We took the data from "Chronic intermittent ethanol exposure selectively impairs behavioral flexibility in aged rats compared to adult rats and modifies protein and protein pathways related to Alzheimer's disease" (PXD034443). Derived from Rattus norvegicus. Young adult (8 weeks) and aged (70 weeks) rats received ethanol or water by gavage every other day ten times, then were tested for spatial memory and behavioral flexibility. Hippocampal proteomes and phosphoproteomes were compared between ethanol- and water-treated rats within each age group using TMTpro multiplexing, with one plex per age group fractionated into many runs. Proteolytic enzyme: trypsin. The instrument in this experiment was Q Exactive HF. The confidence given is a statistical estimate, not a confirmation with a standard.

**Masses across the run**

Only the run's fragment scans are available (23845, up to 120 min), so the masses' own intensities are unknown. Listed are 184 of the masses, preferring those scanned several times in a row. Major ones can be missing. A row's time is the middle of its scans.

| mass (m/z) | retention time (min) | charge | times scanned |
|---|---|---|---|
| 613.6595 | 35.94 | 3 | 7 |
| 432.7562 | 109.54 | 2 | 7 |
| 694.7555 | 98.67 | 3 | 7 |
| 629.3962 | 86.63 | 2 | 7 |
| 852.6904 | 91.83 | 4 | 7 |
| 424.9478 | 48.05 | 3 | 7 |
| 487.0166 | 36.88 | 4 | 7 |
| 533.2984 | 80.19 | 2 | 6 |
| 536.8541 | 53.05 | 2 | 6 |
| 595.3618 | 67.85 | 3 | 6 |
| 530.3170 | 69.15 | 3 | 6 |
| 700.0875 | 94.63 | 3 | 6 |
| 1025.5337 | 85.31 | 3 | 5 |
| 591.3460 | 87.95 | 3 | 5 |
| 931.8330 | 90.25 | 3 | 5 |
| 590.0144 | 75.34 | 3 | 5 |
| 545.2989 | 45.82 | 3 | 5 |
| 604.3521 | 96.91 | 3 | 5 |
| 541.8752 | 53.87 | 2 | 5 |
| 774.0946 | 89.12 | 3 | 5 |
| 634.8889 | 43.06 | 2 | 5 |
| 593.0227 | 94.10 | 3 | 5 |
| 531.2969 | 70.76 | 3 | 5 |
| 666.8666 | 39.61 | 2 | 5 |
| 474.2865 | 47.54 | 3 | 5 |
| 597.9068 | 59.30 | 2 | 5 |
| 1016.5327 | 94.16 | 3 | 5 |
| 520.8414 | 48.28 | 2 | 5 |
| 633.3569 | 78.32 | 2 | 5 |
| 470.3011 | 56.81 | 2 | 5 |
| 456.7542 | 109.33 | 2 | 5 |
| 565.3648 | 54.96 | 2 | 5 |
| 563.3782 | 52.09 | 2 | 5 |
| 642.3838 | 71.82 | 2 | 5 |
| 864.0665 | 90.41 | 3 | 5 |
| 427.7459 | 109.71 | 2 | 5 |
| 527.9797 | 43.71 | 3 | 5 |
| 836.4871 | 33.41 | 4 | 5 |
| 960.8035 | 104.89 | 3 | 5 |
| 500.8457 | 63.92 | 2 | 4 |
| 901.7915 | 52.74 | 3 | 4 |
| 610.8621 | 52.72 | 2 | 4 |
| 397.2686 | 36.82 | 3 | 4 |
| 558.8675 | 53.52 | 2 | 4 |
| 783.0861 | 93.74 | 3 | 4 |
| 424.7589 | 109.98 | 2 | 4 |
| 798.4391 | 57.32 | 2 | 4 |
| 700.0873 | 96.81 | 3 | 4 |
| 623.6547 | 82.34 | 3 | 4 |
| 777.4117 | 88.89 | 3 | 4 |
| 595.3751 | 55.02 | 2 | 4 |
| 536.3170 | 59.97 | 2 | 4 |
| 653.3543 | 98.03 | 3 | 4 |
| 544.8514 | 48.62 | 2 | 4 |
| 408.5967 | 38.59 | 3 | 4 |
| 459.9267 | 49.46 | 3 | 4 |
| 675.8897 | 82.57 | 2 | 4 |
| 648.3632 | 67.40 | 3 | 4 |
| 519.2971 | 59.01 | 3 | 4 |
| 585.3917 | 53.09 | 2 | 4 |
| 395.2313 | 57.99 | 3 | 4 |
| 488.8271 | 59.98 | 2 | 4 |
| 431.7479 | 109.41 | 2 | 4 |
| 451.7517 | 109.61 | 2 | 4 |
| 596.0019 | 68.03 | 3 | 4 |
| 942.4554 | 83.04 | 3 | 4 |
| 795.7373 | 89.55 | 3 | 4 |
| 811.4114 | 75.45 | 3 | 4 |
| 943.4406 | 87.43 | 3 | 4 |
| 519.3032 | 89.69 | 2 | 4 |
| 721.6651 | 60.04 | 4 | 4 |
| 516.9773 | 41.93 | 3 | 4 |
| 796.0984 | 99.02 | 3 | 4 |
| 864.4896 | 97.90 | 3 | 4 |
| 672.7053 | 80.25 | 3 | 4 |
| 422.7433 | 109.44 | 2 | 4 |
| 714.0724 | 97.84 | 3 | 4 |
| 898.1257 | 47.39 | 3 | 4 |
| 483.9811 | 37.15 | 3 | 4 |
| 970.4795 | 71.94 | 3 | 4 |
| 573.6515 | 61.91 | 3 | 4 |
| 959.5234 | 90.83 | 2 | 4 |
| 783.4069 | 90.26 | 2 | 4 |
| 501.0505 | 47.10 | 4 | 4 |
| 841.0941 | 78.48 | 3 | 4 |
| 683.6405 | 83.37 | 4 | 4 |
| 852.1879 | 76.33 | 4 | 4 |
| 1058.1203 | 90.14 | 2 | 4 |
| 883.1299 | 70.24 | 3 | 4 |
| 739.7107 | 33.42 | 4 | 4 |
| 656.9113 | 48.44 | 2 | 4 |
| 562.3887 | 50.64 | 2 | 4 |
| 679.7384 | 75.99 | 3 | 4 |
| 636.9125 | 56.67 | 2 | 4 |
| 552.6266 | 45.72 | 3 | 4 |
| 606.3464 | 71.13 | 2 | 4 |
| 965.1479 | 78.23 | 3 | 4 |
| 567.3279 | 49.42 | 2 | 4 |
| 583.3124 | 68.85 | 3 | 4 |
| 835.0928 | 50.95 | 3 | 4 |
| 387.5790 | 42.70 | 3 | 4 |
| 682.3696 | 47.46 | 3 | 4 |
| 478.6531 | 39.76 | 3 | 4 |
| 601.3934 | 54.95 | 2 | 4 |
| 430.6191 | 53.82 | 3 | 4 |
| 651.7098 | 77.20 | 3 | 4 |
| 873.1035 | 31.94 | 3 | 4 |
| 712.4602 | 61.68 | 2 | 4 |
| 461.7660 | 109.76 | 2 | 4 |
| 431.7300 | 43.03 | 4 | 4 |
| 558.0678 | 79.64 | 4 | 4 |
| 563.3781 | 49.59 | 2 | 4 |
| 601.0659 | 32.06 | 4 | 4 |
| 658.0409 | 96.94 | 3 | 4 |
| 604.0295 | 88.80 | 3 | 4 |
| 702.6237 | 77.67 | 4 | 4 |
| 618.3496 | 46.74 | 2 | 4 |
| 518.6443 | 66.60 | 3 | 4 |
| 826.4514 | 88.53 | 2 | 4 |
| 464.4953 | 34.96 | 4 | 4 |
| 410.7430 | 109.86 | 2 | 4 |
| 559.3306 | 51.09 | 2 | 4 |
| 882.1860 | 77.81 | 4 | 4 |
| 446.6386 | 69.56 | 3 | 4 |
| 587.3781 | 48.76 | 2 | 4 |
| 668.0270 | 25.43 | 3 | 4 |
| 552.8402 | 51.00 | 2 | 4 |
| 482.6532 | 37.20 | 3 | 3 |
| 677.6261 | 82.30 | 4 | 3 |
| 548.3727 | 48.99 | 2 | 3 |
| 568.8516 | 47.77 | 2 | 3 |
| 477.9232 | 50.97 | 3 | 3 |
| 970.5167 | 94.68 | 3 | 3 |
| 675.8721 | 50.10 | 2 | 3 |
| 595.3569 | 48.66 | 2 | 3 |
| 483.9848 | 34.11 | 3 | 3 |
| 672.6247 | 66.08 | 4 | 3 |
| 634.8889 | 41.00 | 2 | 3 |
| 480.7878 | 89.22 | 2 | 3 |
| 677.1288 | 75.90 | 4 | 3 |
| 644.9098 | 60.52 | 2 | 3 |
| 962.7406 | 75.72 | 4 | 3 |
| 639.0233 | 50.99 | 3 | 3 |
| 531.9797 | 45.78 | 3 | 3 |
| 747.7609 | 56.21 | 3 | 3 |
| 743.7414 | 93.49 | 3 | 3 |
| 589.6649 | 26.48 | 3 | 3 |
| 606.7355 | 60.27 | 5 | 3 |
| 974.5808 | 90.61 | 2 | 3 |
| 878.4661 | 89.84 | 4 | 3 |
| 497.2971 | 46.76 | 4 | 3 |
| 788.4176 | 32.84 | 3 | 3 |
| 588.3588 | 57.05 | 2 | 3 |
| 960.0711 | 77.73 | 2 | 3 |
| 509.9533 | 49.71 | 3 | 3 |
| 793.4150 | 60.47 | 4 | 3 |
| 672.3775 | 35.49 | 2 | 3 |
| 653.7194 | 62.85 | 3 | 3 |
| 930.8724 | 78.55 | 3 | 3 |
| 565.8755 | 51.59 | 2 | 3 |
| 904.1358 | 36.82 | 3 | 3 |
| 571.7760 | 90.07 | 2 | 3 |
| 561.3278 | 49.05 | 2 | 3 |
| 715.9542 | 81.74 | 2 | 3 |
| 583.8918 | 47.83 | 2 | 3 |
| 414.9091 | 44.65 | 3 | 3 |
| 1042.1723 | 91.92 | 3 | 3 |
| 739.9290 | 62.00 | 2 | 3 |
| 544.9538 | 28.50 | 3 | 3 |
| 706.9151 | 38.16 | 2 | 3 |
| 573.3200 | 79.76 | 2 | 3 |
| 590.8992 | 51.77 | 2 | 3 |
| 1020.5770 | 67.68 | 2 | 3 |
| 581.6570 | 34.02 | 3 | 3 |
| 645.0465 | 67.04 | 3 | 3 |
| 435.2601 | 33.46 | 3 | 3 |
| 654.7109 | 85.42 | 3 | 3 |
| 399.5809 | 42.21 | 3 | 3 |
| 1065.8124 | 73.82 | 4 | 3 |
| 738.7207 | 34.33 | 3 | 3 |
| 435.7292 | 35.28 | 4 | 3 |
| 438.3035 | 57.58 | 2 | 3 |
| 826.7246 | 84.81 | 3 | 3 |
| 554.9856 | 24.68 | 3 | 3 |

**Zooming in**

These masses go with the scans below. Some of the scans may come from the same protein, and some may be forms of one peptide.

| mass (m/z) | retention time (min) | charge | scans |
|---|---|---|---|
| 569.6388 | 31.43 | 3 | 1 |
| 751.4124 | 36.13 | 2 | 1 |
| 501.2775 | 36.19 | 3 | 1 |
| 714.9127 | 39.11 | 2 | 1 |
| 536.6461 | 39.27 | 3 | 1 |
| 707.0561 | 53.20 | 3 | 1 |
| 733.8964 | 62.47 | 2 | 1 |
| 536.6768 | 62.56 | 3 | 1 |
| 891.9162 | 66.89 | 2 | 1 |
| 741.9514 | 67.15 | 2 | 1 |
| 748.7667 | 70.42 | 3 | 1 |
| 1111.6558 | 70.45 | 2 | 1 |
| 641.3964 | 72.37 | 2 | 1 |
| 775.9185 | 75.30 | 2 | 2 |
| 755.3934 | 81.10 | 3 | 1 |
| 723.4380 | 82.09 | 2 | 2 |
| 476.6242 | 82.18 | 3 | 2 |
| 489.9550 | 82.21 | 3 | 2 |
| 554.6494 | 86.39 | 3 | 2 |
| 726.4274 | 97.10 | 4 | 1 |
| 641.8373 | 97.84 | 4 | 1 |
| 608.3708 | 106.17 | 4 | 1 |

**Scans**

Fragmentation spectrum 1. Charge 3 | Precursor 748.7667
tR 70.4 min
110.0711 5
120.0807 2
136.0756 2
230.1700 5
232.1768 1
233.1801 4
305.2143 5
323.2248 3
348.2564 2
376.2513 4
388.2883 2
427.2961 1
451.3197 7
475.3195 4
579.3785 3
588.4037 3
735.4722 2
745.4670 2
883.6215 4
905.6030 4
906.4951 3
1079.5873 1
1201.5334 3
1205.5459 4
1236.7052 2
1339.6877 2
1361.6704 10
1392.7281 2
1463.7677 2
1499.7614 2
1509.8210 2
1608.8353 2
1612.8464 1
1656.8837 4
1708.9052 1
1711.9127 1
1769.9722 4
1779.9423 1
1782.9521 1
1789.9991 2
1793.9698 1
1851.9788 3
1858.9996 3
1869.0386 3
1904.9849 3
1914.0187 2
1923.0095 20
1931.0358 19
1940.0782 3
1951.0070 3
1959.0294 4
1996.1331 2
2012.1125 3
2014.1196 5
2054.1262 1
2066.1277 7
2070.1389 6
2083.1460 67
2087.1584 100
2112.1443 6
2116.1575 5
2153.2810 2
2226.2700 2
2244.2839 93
Putative peptide: (+304.21)-AVLFC(+57.02)LSEDK(+304.21)K(+304.21) with a sodium ion in place of a proton (+21.982 Da); the site is not settled
Estimated confidence: 0.40
Source protein: Cofilin-1 (Cfl1, P45592), if the peptide is right
Peak labels: [(120.0807, "imm(F)"), (305.2143, "cleaved tag"), (348.2564, "a1"), (376.2513, "b1"), (451.3197, "y1"), (475.3195, "b2"), (588.4037, "b3"), (735.4722, "b4"), (883.6215, "y2"), (1236.7052, "y5"), (1361.6704, "b9"), (1509.8210, "y7"), (1656.8837, "y8"), (1769.9722, "y9"), (1793.9698, "b10"), (1869.0386, "y10"), (2244.2839, "precursor")]

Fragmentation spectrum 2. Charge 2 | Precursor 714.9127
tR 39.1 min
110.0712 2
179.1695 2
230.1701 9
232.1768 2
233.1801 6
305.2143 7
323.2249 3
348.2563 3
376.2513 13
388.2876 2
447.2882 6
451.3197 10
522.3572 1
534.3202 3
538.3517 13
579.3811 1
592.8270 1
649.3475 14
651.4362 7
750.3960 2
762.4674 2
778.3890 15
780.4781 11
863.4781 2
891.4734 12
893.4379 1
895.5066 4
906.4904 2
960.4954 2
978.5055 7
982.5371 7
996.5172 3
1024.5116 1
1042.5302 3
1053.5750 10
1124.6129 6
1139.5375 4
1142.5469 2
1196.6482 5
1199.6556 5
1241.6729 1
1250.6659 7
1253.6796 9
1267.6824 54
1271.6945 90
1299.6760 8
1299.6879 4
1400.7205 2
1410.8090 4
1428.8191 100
Putative peptide: (+304.21)-AASDELSK(+304.21)
Estimated confidence: 0.99
Source protein: Vinculin (Vcl, P85972)
Peak labels: [(305.2143, "cleaved tag"), (348.2563, "a1"), (376.2513, "b1"), (447.2882, "b2"), (451.3197, "y1"), (534.3202, "b3"), (538.3517, "y2"), (649.3475, "b4"), (651.4362, "y3"), (750.3960, "a5"), (762.4674, "y4-H2O"), (778.3890, "b5"), (780.4781, "y4"), (863.4781, "a6"), (891.4734, "b6"), (895.5066, "y5"), (960.4954, "b7-H2O"), (978.5055, "b7"), (982.5371, "y6"), (1053.5750, "y7"), (1428.8191, "precursor")]

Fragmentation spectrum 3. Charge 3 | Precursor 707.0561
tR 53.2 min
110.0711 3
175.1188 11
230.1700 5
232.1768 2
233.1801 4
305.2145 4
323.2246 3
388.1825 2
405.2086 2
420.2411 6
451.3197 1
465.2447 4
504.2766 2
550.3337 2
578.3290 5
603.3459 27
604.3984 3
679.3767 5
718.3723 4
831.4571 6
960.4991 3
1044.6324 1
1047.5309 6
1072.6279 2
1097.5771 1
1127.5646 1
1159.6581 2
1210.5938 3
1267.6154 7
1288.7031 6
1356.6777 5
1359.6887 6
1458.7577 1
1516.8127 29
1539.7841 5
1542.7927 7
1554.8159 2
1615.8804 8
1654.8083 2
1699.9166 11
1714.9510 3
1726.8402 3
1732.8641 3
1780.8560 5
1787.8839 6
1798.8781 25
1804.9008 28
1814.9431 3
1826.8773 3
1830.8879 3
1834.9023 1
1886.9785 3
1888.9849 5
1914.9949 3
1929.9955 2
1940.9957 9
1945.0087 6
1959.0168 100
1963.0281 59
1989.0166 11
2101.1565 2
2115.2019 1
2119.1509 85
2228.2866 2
Putative peptide: (+304.21)-DK(+304.21)GYSELDVVTER
Estimated confidence: 0.99
Source protein: Spermatogenesis-associated protein 2 (Spata2, Q66HP6)
Peak labels: [(175.1188, "y1"), (305.2145, "cleaved tag"), (388.1825, "y3-NH3"), (405.2086, "y3"), (420.2411, "b1"), (504.2766, "y4"), (603.3459, "y5"), (718.3723, "y6"), (831.4571, "y7"), (960.4991, "y8"), (1044.6324, "a4"), (1047.5309, "y9"), (1072.6279, "b4"), (1159.6581, "b5"), (1210.5938, "y10"), (1267.6154, "y11"), (1288.7031, "b6"), (1516.8127, "b8"), (1615.8804, "b9"), (1699.9166, "y12"), (1714.9510, "b10"), (2119.1509, "precursor")]

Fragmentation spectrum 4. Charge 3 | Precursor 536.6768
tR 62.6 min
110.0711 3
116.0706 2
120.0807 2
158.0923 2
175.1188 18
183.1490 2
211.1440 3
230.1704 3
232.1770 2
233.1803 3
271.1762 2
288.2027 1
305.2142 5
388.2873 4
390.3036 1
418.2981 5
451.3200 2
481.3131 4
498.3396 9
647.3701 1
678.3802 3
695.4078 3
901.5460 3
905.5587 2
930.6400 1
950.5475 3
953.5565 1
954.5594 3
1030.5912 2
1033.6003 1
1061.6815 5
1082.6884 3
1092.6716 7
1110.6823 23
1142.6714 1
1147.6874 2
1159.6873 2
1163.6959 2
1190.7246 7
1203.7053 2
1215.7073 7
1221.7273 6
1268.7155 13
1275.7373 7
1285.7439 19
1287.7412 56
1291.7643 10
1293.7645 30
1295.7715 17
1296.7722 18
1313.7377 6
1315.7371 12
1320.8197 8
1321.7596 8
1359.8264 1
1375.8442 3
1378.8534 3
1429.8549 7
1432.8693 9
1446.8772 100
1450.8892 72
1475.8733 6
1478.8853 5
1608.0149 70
Putative peptide: (+304.21)-LEMK(+304.21)PLLR
Estimated confidence: 0.99
Source protein: Junctophilin (Jph3, D3ZWH2)
Peak labels: [(158.0923, "y1-NH3"), (175.1188, "y1"), (271.1762, "y2-NH3"), (288.2027, "y2"), (305.2142, "cleaved tag"), (390.3036, "a1"), (418.2981, "b1"), (481.3131, "y4-NH3"), (498.3396, "y4"), (678.3802, "b3"), (930.6400, "y5"), (1061.6815, "y6"), (1082.6884, "a4"), (1092.6716, "b4-H2O"), (1110.6823, "b4"), (1190.7246, "y7"), (1320.8197, "b6"), (1608.0149, "precursor")]

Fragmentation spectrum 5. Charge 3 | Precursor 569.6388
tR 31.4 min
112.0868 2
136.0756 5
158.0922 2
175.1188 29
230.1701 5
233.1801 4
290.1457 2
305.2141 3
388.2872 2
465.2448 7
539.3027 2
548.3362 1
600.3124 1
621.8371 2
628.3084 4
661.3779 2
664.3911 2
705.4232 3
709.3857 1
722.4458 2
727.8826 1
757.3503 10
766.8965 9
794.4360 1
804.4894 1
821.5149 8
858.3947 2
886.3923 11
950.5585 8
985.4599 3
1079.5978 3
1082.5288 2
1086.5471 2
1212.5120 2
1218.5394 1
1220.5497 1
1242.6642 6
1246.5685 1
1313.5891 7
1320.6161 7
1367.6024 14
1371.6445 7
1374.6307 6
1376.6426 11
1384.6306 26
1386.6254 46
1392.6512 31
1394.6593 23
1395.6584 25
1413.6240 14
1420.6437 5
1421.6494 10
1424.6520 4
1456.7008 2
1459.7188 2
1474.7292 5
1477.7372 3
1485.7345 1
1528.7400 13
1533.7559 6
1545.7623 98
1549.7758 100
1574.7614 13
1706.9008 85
Putative peptide: (+304.21)-C(+57.02)YEEVK(+304.21)DR
Estimated confidence: 0.99
Source protein: Cofilin-1 (Cfl1, P45592)
Peak labels: [(112.0868, "imm(R-NH3)"), (136.0756, "imm(Y)"), (158.0922, "y1-NH3"), (175.1188, "y1"), (290.1457, "y2"), (305.2141, "cleaved tag"), (465.2448, "b1"), (600.3124, "a2"), (621.8371, "y7 2+"), (628.3084, "b2"), (705.4232, "y3-NH3"), (709.3857, "b6 2+"), (722.4458, "y3"), (757.3503, "b3"), (766.8965, "b7 2+"), (804.4894, "y4-NH3"), (821.5149, "y4"), (858.3947, "a4"), (886.3923, "b4"), (950.5585, "y5"), (985.4599, "b5"), (1079.5978, "y6"), (1242.6642, "y7"), (1706.9008, "precursor")]

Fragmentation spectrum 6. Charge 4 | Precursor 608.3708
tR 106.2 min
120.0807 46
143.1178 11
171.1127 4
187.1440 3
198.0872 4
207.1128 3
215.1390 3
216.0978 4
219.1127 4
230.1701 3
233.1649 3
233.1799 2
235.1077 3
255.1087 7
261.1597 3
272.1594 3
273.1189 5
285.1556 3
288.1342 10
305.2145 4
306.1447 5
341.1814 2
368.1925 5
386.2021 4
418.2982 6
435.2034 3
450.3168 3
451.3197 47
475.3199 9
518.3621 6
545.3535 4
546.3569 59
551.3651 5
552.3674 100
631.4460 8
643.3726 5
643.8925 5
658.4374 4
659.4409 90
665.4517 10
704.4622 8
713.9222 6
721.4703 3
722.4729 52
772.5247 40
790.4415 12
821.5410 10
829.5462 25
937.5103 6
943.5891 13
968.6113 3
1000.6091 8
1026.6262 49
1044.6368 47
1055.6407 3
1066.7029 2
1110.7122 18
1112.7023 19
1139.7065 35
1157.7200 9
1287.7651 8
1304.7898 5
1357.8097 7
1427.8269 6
Putative peptide: (+304.21)-LGAILGNTIFASFVGITK(+304.21)
Estimated confidence: 0.99
Source protein: Synaptic vesicle glycoprotein 2B (Sv2b, Q63564)
Peak labels: [(120.0807, "imm(F)"), (143.1178, "LG-CO internal"), (171.1127, "LG internal"), (187.1440, "TI-CO internal"), (198.0872, "NT-H2O internal"), (207.1128, "SF-CO internal"), (215.1390, "TI internal"), (216.0978, "NT internal"), (219.1127, "FA internal"), (233.1649, "IF-CO internal"), (235.1077, "SF internal"), (255.1087, "GNT-H2O internal"), (261.1597, "IF internal"), (272.1594, "GIT internal"), (273.1189, "GNT internal"), (285.1556, "LGN internal"), (288.1342, "FAS-H2O internal"), (305.2145, "cleaved tag"), (306.1447, "FAS internal"), (386.2021, "LGNT internal"), (418.2982, "b1"), (451.3197, "y1"), (475.3199, "b2"), (518.3621, "a3"), (546.3569, "b3"), (552.3674, "y2"), (631.4460, "a4"), (659.4409, "b4"), (665.4517, "y3"), (704.4622, "y4-H2O"), (722.4729, "y4"), (772.5247, "b5"), (821.5410, "y5"), (829.5462, "b6"), (943.5891, "b7"), (968.6113, "y6"), (1026.6262, "b8-H2O"), (1044.6368, "b8"), (1055.6407, "y7"), (1139.7065, "b9-H2O"), (1157.7200, "b9"), (1287.7651, "b10-NH3"), (1304.7898, "b10"), (1357.8097, "b11-H2O")]

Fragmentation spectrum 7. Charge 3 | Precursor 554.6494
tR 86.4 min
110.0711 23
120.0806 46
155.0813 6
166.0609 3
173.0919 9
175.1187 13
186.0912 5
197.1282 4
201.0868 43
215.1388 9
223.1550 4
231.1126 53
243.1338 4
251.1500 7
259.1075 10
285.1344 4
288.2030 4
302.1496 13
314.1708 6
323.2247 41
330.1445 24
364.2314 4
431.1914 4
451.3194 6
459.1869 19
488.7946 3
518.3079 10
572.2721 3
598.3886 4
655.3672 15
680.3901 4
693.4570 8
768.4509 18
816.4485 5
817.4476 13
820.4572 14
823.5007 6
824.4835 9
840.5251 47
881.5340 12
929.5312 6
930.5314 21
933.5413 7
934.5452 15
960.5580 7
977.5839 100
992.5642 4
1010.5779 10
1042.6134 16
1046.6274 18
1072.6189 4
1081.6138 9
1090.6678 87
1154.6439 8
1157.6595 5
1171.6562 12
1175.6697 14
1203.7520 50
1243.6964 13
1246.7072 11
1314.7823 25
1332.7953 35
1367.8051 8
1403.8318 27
Putative peptide: (+304.21)-EFAEILHFT(-18.01)LR
Estimated confidence: 0.70
Source protein: CYFIP related Rac1 interactor A (Cyria, A6HAQ2), if the peptide is right
Peak labels: [(110.0711, "imm(H)"), (120.0806, "imm(F)"), (175.1187, "y1"), (288.2030, "y2"), (518.3079, "y4"), (655.3672, "y5"), (768.4509, "y6"), (881.5340, "y7"), (992.5642, "y8-H2O"), (1010.5779, "y8"), (1081.6138, "y9")]

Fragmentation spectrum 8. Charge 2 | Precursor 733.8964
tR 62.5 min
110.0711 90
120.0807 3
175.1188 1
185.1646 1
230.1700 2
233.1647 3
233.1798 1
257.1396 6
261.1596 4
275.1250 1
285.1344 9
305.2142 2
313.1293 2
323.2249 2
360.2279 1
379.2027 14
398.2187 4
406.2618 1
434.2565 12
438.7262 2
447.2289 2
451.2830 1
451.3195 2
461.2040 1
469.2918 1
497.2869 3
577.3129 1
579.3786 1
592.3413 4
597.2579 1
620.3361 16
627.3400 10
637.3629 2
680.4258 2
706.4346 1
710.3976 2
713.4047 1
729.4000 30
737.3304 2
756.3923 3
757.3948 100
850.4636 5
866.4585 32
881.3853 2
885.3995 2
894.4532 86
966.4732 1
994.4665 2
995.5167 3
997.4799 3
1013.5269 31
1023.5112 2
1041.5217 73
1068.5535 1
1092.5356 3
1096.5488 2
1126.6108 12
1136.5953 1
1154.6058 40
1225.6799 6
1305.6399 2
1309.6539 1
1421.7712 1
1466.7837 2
Putative peptide: unassigned

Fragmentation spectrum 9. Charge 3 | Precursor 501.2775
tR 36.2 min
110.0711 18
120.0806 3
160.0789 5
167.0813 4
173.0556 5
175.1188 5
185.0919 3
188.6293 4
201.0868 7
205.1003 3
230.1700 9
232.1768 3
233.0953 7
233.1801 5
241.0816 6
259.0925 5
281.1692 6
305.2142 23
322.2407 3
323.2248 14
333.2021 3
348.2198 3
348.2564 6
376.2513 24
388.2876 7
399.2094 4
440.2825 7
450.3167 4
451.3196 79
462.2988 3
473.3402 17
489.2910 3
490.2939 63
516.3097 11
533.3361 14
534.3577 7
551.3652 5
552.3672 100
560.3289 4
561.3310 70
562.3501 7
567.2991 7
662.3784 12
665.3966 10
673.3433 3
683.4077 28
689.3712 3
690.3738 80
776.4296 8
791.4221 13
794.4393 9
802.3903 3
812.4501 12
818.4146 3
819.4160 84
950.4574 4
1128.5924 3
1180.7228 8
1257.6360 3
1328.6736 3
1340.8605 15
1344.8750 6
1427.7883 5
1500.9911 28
Putative peptide: (+304.21)-ANAEEMTK(+304.21)
Estimated confidence: 0.99
Source protein: Histone deacetylase 1 (Hdac1, Q4QQW4)
Peak labels: [(201.0868, "AE internal"), (205.1003, "MT-CO internal"), (233.0953, "MT internal"), (241.0816, "EE-H2O internal"), (259.0925, "EE internal"), (305.2142, "cleaved tag"), (333.2021, "y3-H2O 2+"), (348.2564, "a1"), (376.2513, "b1"), (451.3196, "y1"), (462.2988, "a2"), (490.2939, "b2"), (533.3361, "a3"), (534.3577, "y2-H2O"), (552.3672, "y2"), (561.3310, "b3"), (662.3784, "a4"), (665.3966, "y3-H2O"), (673.3433, "b4-NH3"), (683.4077, "y3"), (690.3738, "b4"), (791.4221, "a5"), (794.4393, "y4-H2O"), (802.3903, "b5-NH3"), (812.4501, "y4"), (819.4160, "b5"), (950.4574, "b6")]

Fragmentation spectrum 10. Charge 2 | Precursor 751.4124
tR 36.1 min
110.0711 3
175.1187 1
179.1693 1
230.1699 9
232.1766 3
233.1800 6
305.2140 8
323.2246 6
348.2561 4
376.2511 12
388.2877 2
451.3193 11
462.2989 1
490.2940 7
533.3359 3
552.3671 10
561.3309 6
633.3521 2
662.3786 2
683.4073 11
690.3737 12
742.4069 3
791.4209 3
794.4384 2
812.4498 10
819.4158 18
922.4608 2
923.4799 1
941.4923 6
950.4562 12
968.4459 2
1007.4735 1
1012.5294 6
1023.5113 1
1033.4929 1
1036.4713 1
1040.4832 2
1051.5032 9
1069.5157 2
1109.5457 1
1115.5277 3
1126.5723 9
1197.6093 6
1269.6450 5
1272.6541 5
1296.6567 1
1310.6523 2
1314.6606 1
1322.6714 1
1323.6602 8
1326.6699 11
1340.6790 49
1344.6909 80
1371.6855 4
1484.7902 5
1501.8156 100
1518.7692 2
Same neutral mass as scan 9, in a different charge state and at about the same time. Recurring here: scan 9's b3, b4, b5, b6, y1, y2, y3 and y4.
Putative peptide: (+304.21)-ANAEEMTK(+304.21)
Estimated confidence: 0.99
Source protein: Histone deacetylase 1 (Hdac1, Q4QQW4)
Peak labels: [(305.2140, "cleaved tag"), (348.2561, "a1"), (376.2511, "b1"), (451.3193, "y1"), (462.2989, "a2"), (490.2940, "b2"), (533.3359, "a3"), (552.3671, "y2"), (561.3309, "b3"), (662.3786, "a4"), (683.4073, "y3"), (690.3737, "b4"), (742.4069, "precursor-H2O 2+"), (791.4209, "a5"), (794.4384, "y4-H2O"), (812.4498, "y4"), (819.4158, "b5"), (922.4608, "a6"), (923.4799, "y5-H2O"), (941.4923, "y5"), (950.4562, "b6"), (1012.5294, "y6"), (1023.5113, "a7"), (1033.4929, "b7-H2O"), (1051.5032, "b7"), (1109.5457, "y7-NH3"), (1126.5723, "y7"), (1501.8156, "precursor")]

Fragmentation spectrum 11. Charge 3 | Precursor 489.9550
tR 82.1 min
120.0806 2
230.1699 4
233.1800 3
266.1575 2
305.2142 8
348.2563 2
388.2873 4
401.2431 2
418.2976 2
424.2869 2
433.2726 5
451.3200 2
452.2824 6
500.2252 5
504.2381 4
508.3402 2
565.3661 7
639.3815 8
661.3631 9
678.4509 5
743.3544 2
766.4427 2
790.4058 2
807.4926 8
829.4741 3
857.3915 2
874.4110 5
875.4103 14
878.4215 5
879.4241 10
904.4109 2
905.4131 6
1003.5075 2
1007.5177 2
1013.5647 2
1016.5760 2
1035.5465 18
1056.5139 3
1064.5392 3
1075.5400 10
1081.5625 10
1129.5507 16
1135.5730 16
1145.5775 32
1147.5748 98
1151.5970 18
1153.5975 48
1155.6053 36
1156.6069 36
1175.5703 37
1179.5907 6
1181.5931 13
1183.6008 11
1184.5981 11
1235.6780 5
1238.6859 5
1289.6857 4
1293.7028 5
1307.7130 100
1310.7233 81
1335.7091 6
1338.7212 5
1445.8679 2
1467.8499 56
Putative peptide: (+304.21)-FLLEMGK(+304.21) and a sodium ion in place of a proton (+21.982 Da), position not fixed by the fragments
Estimated confidence: 0.40
Source protein: Synaptic vesicle glycoprotein 2B (Sv2b, Q63564), if the peptide is right
Peak labels: [(120.0806, "imm(F)"), (305.2142, "cleaved tag"), (424.2869, "a1"), (451.3200, "y1"), (452.2824, "b1"), (508.3402, "y2"), (565.3661, "b2"), (639.3815, "y3"), (678.4509, "b3"), (790.4058, "y4"), (829.4741, "b4"), (1016.5760, "y6"), (1467.8499, "precursor")]

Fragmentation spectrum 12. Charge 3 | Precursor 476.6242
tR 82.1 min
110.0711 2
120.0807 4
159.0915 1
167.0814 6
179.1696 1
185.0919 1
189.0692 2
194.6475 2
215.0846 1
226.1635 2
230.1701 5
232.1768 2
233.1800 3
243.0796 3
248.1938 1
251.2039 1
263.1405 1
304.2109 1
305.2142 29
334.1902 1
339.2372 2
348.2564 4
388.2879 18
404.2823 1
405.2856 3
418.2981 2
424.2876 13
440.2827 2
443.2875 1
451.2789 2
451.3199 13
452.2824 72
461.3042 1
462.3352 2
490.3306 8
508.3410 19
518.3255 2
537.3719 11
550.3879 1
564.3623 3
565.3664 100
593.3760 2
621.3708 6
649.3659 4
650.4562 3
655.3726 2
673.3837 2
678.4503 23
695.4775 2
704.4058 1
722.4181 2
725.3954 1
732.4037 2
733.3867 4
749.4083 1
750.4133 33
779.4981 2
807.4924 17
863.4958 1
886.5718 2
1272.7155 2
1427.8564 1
Putative peptide: not identified

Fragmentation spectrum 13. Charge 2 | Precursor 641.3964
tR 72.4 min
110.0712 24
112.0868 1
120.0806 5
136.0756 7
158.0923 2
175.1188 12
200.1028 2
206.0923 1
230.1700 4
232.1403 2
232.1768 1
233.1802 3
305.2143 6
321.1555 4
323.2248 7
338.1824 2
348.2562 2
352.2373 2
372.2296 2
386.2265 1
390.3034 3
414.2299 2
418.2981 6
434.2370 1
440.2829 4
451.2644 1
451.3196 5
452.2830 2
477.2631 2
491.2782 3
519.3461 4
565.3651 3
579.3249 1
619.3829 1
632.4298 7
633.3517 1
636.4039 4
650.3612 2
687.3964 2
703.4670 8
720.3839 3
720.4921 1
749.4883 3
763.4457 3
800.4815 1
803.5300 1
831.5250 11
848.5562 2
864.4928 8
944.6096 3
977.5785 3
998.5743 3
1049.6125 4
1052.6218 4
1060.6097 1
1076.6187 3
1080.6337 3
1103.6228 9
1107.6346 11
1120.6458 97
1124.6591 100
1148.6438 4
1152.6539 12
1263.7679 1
Putative peptide: (+304.21)-LTLAQLYR
Estimated confidence: 0.99
Source protein: Pleckstrin homology domain-containing family G member 5 (Plekhg5, Q6RFZ7)
Peak labels: [(112.0868, "imm(R-NH3)"), (136.0756, "imm(Y)"), (158.0923, "y1-NH3"), (175.1188, "y1"), (305.2143, "cleaved tag"), (321.1555, "y2-NH3"), (338.1824, "y2"), (390.3034, "a1"), (418.2981, "b1"), (434.2370, "y3-NH3"), (451.2644, "y3"), (519.3461, "b2"), (579.3249, "y4"), (632.4298, "b3"), (650.3612, "y5"), (703.4670, "b4"), (763.4457, "y6"), (803.5300, "a5"), (831.5250, "b5"), (864.4928, "y7"), (944.6096, "b6")]

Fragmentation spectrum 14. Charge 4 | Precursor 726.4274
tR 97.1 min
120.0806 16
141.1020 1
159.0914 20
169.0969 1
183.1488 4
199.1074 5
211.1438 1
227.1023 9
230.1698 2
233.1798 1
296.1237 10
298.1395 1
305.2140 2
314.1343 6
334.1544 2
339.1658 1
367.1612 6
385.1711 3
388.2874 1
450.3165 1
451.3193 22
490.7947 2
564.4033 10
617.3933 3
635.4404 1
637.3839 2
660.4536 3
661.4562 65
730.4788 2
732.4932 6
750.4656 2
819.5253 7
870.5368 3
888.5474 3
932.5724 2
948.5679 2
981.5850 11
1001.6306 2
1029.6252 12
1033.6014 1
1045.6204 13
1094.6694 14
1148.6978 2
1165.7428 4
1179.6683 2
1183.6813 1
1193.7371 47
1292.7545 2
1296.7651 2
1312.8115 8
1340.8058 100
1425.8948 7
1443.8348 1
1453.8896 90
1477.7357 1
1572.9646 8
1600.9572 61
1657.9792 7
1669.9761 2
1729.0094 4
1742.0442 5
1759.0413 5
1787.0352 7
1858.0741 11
Putative peptide: (+304.21)-K(+304.21)EDLVFIFWAPESAPLK(+304.21)
Estimated confidence: 0.99
Source protein: Cofilin-1 (Cfl1, P45592)
Peak labels: [(120.0806, "imm(F)"), (141.1020, "AP-CO internal"), (159.0914, "imm(W)"), (169.0969, "AP internal"), (183.1488, "PL-CO internal"), (199.1074, "PE-CO internal"), (211.1438, "PL internal"), (227.1023, "PE internal"), (296.1237, "PES-H2O internal"), (298.1395, "APE internal"), (305.2140, "cleaved tag"), (314.1343, "PES internal"), (334.1544, "FW internal"), (385.1711, "APES internal"), (451.3193, "y1"), (564.4033, "y2"), (661.4562, "y3"), (732.4932, "y4"), (819.5253, "y5"), (948.5679, "y6"), (981.5850, "b3"), (1045.6204, "y7"), (1094.6694, "b4"), (1165.7428, "a5"), (1193.7371, "b5"), (1312.8115, "a6"), (1340.8058, "b6"), (1425.8948, "a7"), (1453.8896, "b7"), (1572.9646, "a8"), (1600.9572, "b8"), (1759.0413, "a9"), (1787.0352, "b9"), (1858.0741, "b10")]

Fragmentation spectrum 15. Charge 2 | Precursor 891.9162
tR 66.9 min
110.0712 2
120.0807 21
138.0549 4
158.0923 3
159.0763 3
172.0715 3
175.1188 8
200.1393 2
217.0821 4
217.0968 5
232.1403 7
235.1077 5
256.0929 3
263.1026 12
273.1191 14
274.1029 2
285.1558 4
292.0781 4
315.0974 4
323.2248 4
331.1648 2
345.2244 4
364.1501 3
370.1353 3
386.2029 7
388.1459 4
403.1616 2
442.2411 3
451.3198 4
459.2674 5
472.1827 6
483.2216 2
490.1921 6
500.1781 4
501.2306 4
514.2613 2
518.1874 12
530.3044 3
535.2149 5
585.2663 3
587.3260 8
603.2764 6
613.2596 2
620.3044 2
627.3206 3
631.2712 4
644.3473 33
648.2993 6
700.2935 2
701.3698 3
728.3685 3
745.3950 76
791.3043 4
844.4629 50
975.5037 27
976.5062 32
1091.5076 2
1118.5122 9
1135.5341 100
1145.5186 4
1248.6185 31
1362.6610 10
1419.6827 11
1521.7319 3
Putative peptide: no peptide assigned

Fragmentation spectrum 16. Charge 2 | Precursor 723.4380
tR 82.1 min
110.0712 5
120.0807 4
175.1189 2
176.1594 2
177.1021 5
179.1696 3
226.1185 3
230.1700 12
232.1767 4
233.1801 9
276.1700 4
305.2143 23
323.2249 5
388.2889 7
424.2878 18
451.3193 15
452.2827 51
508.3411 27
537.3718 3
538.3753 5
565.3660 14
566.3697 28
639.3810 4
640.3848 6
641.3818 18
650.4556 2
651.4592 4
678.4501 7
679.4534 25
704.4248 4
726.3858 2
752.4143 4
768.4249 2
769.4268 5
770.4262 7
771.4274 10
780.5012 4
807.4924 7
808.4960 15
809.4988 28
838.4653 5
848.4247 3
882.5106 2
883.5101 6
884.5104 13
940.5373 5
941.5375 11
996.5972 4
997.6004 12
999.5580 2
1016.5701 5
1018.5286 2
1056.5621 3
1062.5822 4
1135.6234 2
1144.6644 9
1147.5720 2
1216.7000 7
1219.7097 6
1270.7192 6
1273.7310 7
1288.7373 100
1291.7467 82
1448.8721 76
Putative peptide: (+304.21)-FLLEMGK(+304.21)
Estimated confidence: 0.99
Source protein: Synaptic vesicle glycoprotein 2B (Sv2b, Q63564)
Peak labels: [(120.0807, "imm(F)"), (305.2143, "cleaved tag"), (424.2878, "a1"), (451.3193, "y1"), (452.2827, "b1"), (508.3411, "y2"), (537.3718, "a2"), (565.3660, "b2"), (639.3810, "y3"), (650.4556, "a3"), (678.4501, "b3"), (768.4249, "y4"), (807.4924, "b4")]

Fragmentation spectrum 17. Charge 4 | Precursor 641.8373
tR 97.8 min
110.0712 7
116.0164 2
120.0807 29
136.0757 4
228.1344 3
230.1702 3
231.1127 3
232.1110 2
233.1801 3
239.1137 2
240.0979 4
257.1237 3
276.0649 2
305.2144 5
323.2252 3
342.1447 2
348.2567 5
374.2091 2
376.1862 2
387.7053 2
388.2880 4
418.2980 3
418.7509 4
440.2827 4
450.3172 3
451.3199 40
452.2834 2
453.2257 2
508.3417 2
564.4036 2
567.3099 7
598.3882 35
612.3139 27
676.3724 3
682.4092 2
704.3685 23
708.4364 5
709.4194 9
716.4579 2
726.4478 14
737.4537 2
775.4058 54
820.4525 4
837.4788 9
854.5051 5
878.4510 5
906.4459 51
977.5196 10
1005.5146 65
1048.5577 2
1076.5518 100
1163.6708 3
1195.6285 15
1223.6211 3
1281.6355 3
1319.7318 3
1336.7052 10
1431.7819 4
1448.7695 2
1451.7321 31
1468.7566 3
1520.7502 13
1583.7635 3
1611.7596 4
Putative peptide: (+304.21)-FDHAMVAFLDC(+57.02)VQQFK(+304.21)
Estimated confidence: 0.99
Source protein: Beclin-1 (Becn1, Q91XJ1)
Peak labels: [(110.0712, "imm(H)"), (120.0807, "imm(F)"), (228.1344, "VQ internal"), (257.1237, "QQ internal"), (276.0649, "DC(+57.02) internal"), (305.2144, "cleaved tag"), (376.1862, "FLD internal"), (451.3199, "y1"), (452.2834, "b1"), (567.3099, "b2"), (598.3882, "y2"), (612.3139, "b8 2+"), (676.3724, "a3"), (704.3685, "b3"), (708.4364, "y3-H2O"), (709.4194, "y3-NH3"), (726.4478, "y3"), (775.4058, "b4"), (837.4788, "y4-NH3"), (854.5051, "y4"), (878.4510, "a5"), (906.4459, "b5"), (977.5196, "a6"), (1005.5146, "b6"), (1048.5577, "a7"), (1076.5518, "b7"), (1195.6285, "a8"), (1223.6211, "b8"), (1336.7052, "b9"), (1451.7321, "b10"), (1583.7635, "a11"), (1611.7596, "b11")]

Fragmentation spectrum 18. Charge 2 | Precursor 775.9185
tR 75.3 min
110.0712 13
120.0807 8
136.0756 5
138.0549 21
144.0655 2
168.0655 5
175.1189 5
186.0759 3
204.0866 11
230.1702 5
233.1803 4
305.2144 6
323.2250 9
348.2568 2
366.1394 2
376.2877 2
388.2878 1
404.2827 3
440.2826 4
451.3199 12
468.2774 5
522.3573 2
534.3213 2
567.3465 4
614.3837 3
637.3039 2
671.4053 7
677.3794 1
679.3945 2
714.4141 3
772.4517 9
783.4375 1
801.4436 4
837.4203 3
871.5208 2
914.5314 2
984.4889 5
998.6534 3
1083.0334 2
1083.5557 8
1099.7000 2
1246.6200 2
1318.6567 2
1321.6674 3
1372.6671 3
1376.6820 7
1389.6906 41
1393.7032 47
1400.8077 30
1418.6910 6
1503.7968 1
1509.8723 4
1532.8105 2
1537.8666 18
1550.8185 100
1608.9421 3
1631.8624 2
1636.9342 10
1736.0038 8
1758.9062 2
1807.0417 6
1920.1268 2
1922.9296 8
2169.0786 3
Putative peptide: (+304.21)-YVFSISNNFR
Estimated confidence: 0.90
Source protein: ST8 alpha-N-acetyl-neuraminide alpha-2,8-sialyltransferase 3 (St8sia3, G3V8D0)
Peak labels: [(120.0807, "imm(F)"), (136.0756, "imm(Y)"), (175.1189, "y1"), (305.2144, "cleaved tag"), (440.2826, "a1"), (468.2774, "b1"), (567.3465, "b2"), (637.3039, "y5"), (714.4141, "b3"), (783.4375, "b4-H2O"), (801.4436, "b4"), (837.4203, "y7"), (914.5314, "b5"), (984.4889, "y8"), (1083.5557, "y9"), (1550.8185, "precursor")]

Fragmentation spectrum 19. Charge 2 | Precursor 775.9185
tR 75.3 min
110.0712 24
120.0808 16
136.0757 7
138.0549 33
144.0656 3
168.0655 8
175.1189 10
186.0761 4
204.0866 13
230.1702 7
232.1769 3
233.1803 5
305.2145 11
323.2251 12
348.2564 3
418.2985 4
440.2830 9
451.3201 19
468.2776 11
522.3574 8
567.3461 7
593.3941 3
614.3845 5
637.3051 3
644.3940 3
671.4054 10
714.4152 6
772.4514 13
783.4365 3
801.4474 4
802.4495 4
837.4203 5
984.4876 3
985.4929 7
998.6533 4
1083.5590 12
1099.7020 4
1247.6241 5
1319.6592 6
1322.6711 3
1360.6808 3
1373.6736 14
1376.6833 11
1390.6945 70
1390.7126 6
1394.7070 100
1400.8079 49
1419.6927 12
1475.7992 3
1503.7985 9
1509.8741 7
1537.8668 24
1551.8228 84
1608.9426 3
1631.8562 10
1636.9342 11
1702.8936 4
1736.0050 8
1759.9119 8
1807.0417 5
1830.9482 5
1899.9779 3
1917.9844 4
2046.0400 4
Same precursor as scan 18 and at about the same time. Shared peaks include scan 18's b2, b3, b4, y1, y5, y7, y8 and y9.
Putative peptide: (+304.21)-YVFSISNNFR
Estimated confidence: 0.90
Source protein: ST8 alpha-N-acetyl-neuraminide alpha-2,8-sialyltransferase 3 (St8sia3, G3V8D0)
Peak labels: [(120.0808, "imm(F)"), (136.0757, "imm(Y)"), (175.1189, "y1"), (305.2145, "cleaved tag"), (440.2830, "a1"), (468.2776, "b1"), (567.3461, "b2"), (637.3051, "y5"), (714.4152, "b3"), (783.4365, "b4-H2O"), (801.4474, "b4"), (802.4495, "b4 iso1"), (837.4203, "y7"), (984.4876, "y8"), (1083.5590, "y9")]

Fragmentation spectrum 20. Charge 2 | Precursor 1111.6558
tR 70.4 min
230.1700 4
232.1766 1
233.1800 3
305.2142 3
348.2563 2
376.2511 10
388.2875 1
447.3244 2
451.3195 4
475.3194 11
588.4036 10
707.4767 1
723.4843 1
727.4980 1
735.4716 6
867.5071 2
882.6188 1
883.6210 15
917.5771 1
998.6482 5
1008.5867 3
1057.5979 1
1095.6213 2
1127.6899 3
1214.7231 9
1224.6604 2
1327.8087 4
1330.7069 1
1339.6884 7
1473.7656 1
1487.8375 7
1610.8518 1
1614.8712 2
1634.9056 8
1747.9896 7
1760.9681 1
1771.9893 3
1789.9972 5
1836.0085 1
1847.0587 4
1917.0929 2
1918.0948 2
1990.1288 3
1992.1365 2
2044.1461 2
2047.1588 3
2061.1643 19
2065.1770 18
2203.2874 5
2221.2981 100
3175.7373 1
Putative peptide: (+304.21)-AVLFC(+57.02)LSEDK(+304.21)K(+304.21)
Estimated confidence: 0.99
Source protein: Cofilin-1 (Cfl1, P45592)
Peak labels: [(305.2142, "cleaved tag"), (348.2563, "a1"), (376.2511, "b1"), (447.3244, "a2"), (451.3195, "y1"), (475.3194, "b2"), (588.4036, "b3"), (707.4767, "a4"), (735.4716, "b4"), (883.6210, "y2"), (998.6482, "y3"), (1008.5867, "b6"), (1095.6213, "b7"), (1127.6899, "y4"), (1214.7231, "y5"), (1224.6604, "b8"), (1327.8087, "y6"), (1339.6884, "b9"), (1487.8375, "y7"), (1634.9056, "y8"), (1747.9896, "y9"), (1771.9893, "b10"), (1847.0587, "y10")]

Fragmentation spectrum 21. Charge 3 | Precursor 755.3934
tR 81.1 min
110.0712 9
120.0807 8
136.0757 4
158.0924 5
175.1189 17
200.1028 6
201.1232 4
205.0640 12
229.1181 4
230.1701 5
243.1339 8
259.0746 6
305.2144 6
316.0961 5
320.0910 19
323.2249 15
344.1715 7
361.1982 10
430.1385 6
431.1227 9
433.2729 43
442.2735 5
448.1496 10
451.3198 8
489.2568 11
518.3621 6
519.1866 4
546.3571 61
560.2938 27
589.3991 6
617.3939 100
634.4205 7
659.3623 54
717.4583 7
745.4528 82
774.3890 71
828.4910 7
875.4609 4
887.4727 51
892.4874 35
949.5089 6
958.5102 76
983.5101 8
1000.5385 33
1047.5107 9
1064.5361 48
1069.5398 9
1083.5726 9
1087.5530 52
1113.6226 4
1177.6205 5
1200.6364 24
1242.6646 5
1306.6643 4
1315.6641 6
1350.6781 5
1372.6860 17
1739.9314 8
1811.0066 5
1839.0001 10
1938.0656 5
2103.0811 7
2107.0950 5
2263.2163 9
Putative peptide: (+304.21)-QLAQM(+15.99)GDLEAIDVAQWR
Estimated confidence: 0.99
Source protein: ADP-ribosylhydrolase ARH1 (Adprh, Q02589)
Peak labels: [(158.0924, "y1-NH3"), (175.1189, "y1"), (200.1028, "AQ internal"), (201.1232, "DL-CO internal"), (205.0640, "M(+15.99)G internal"), (229.1181, "DL internal"), (243.1339, "LE internal"), (305.2144, "cleaved tag"), (320.0910, "M(+15.99)GD internal"), (344.1715, "y2-NH3"), (361.1982, "y2"), (433.2729, "b1"), (448.1496, "QM(+15.99)GD internal"), (489.2568, "y3"), (518.3621, "a2"), (546.3571, "b2"), (560.2938, "y4"), (589.3991, "a3"), (617.3939, "b3"), (659.3623, "y5"), (717.4583, "a4"), (745.4528, "b4"), (774.3890, "y6"), (828.4910, "b5-CH4SO"), (875.4609, "b5-NH3"), (887.4727, "y7"), (892.4874, "b5"), (949.5089, "b6"), (958.5102, "y8"), (1000.5385, "b7-CH4SO"), (1047.5107, "b7-NH3"), (1064.5361, "b7"), (1069.5398, "y9-H2O"), (1087.5530, "y9"), (1113.6226, "b8-CH4SO"), (1177.6205, "b8"), (1200.6364, "y10"), (1242.6646, "b9-CH4SO"), (1306.6643, "b9"), (1315.6641, "y11"), (1372.6860, "y12")]

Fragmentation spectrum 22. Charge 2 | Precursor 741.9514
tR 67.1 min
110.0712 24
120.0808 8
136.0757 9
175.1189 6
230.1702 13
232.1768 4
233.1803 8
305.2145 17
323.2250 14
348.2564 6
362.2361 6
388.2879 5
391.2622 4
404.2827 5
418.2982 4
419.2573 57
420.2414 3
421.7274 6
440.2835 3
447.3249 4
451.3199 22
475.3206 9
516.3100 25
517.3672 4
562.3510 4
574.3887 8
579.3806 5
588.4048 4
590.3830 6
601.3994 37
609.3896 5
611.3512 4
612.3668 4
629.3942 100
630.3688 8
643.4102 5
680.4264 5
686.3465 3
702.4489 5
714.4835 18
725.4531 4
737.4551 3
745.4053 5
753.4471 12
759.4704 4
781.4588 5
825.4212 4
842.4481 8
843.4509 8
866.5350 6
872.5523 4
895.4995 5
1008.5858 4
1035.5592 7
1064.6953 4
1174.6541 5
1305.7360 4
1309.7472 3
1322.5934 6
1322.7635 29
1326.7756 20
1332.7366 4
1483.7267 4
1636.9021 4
Putative peptide: (+304.21)-GILNGLC(+57.02)K(+304.21)
Estimated confidence: 0.90
Source protein: Synaptic vesicle glycoprotein 2B (Sv2b, Q63564)
Peak labels: [(305.2145, "cleaved tag"), (362.2361, "b1"), (447.3249, "a2"), (451.3199, "y1"), (475.3206, "b2"), (588.4048, "b3"), (611.3512, "y2"), (702.4489, "b4"), (759.4704, "b5"), (781.4588, "y4"), (872.5523, "b6"), (895.4995, "y5"), (1008.5858, "y6")]

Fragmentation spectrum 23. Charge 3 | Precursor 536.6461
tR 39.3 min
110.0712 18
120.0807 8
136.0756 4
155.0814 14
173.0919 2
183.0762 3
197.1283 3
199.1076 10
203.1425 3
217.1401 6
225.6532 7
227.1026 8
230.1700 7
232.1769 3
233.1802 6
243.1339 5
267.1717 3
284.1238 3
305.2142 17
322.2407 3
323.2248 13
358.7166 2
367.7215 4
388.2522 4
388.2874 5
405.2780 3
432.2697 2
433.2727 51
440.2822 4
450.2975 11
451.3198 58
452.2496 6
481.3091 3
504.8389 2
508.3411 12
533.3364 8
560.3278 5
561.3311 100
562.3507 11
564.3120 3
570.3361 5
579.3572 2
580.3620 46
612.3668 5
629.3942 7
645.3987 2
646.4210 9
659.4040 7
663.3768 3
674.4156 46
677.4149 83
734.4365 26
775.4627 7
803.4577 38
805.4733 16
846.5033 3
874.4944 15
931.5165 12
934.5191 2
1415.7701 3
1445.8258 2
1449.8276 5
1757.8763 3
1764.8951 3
Putative peptide: (+304.21)-QQLEAGPEK(+304.21)
Estimated confidence: 0.99
Source protein: RasGEF domain family, member 1A (Rasgef1a, A0ABK0LHK1)
Peak labels: [(155.0814, "GP internal"), (199.1076, "PE-CO internal"), (227.1026, "PE internal"), (243.1339, "LE internal"), (284.1238, "GPE internal"), (305.2142, "cleaved tag"), (358.7166, "y4-H2O 2+"), (367.7215, "y4 2+"), (405.2780, "a1"), (433.2727, "b1"), (451.3198, "y1"), (533.3364, "a2"), (561.3311, "b2"), (562.3507, "y2-H2O"), (580.3620, "y2"), (646.4210, "a3"), (659.4040, "y3-H2O"), (674.4156, "b3"), (677.4149, "y3"), (734.4365, "y4"), (775.4627, "a4"), (803.4577, "b4"), (805.4733, "y5"), (846.5033, "a5"), (874.4944, "b5"), (931.5165, "b6"), (934.5191, "y6")]

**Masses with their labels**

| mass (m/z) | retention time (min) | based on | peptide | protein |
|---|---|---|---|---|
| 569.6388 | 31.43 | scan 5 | (+304.21)-C(+57.02)YEEVK(+304.21)DR | Cfl1 |
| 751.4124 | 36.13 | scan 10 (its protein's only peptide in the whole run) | (+304.21)-ANAEEMTK(+304.21) | Hdac1 (rests on one peptide) |
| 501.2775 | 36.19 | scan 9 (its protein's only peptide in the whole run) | (+304.21)-ANAEEMTK(+304.21) | Hdac1 (rests on one peptide) |
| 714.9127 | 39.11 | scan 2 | (+304.21)-AASDELSK(+304.21) | Vcl |
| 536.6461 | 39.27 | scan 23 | (+304.21)-QQLEAGPEK(+304.21) | Rasgef1a |
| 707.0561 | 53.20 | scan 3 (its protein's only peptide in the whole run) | (+304.21)-DK(+304.21)GYSELDVVTER | Spata2 (rests on one peptide) |
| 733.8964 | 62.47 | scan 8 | no label | - |
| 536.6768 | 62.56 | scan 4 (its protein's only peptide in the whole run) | (+304.21)-LEMK(+304.21)PLLR | Jph3 (rests on one peptide) |
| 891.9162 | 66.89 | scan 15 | no label | - |
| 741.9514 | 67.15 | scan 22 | (+304.21)-GILNGLC(+57.02)K(+304.21) | Sv2b |
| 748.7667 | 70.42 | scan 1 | (+304.21)-AVLFC(+57.02)LSEDK(+304.21)K(+304.21), carrying a sodium ion in place of a proton (+21.982 Da) at an undetermined site (only a guess) | Cfl1, if the peptide is right |
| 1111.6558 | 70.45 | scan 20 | (+304.21)-AVLFC(+57.02)LSEDK(+304.21)K(+304.21) | Cfl1 |
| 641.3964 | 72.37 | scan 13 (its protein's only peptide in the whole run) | (+304.21)-LTLAQLYR | Plekhg5 (rests on one peptide) |
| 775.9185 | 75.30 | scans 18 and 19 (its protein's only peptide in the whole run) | (+304.21)-YVFSISNNFR | St8sia3 (rests on one peptide) |
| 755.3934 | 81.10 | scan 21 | (+304.21)-QLAQM(+15.99)GDLEAIDVAQWR | Adprh |
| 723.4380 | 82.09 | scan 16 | (+304.21)-FLLEMGK(+304.21) | Sv2b |
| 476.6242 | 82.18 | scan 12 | no label | - |
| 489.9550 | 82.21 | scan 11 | (+304.21)-FLLEMGK(+304.21) plus a sodium ion in place of a proton (+21.982 Da), site not determined (only a guess) | Sv2b, if the peptide is right |
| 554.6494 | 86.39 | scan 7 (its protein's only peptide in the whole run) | (+304.21)-EFAEILHFT(-18.01)LR (uncertain) | Cyria, if the peptide is right (rests on one peptide) |
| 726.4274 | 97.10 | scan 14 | (+304.21)-K(+304.21)EDLVFIFWAPESAPLK(+304.21) | Cfl1 |
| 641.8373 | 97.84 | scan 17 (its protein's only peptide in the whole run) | (+304.21)-FDHAMVAFLDC(+57.02)VQQFK(+304.21) | Becn1 (rests on one peptide) |
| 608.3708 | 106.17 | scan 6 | (+304.21)-LGAILGNTIFASFVGITK(+304.21) | Sv2b |

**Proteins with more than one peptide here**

- Scans 5, 14 and 20: 3 peptides of Cofilin-1 (Cfl1, P45592). These scans cover residues 35-45, 96-112 and 139-146 of its 166 residues. Scan 1 may belong here too.
- Scans 6, 16 and 22: 3 peptides of Synaptic vesicle glycoprotein 2B (Sv2b, Q63564). These scans cover residues 303-309 and 628-653 of its 683 residues. Scan 11 may belong here too.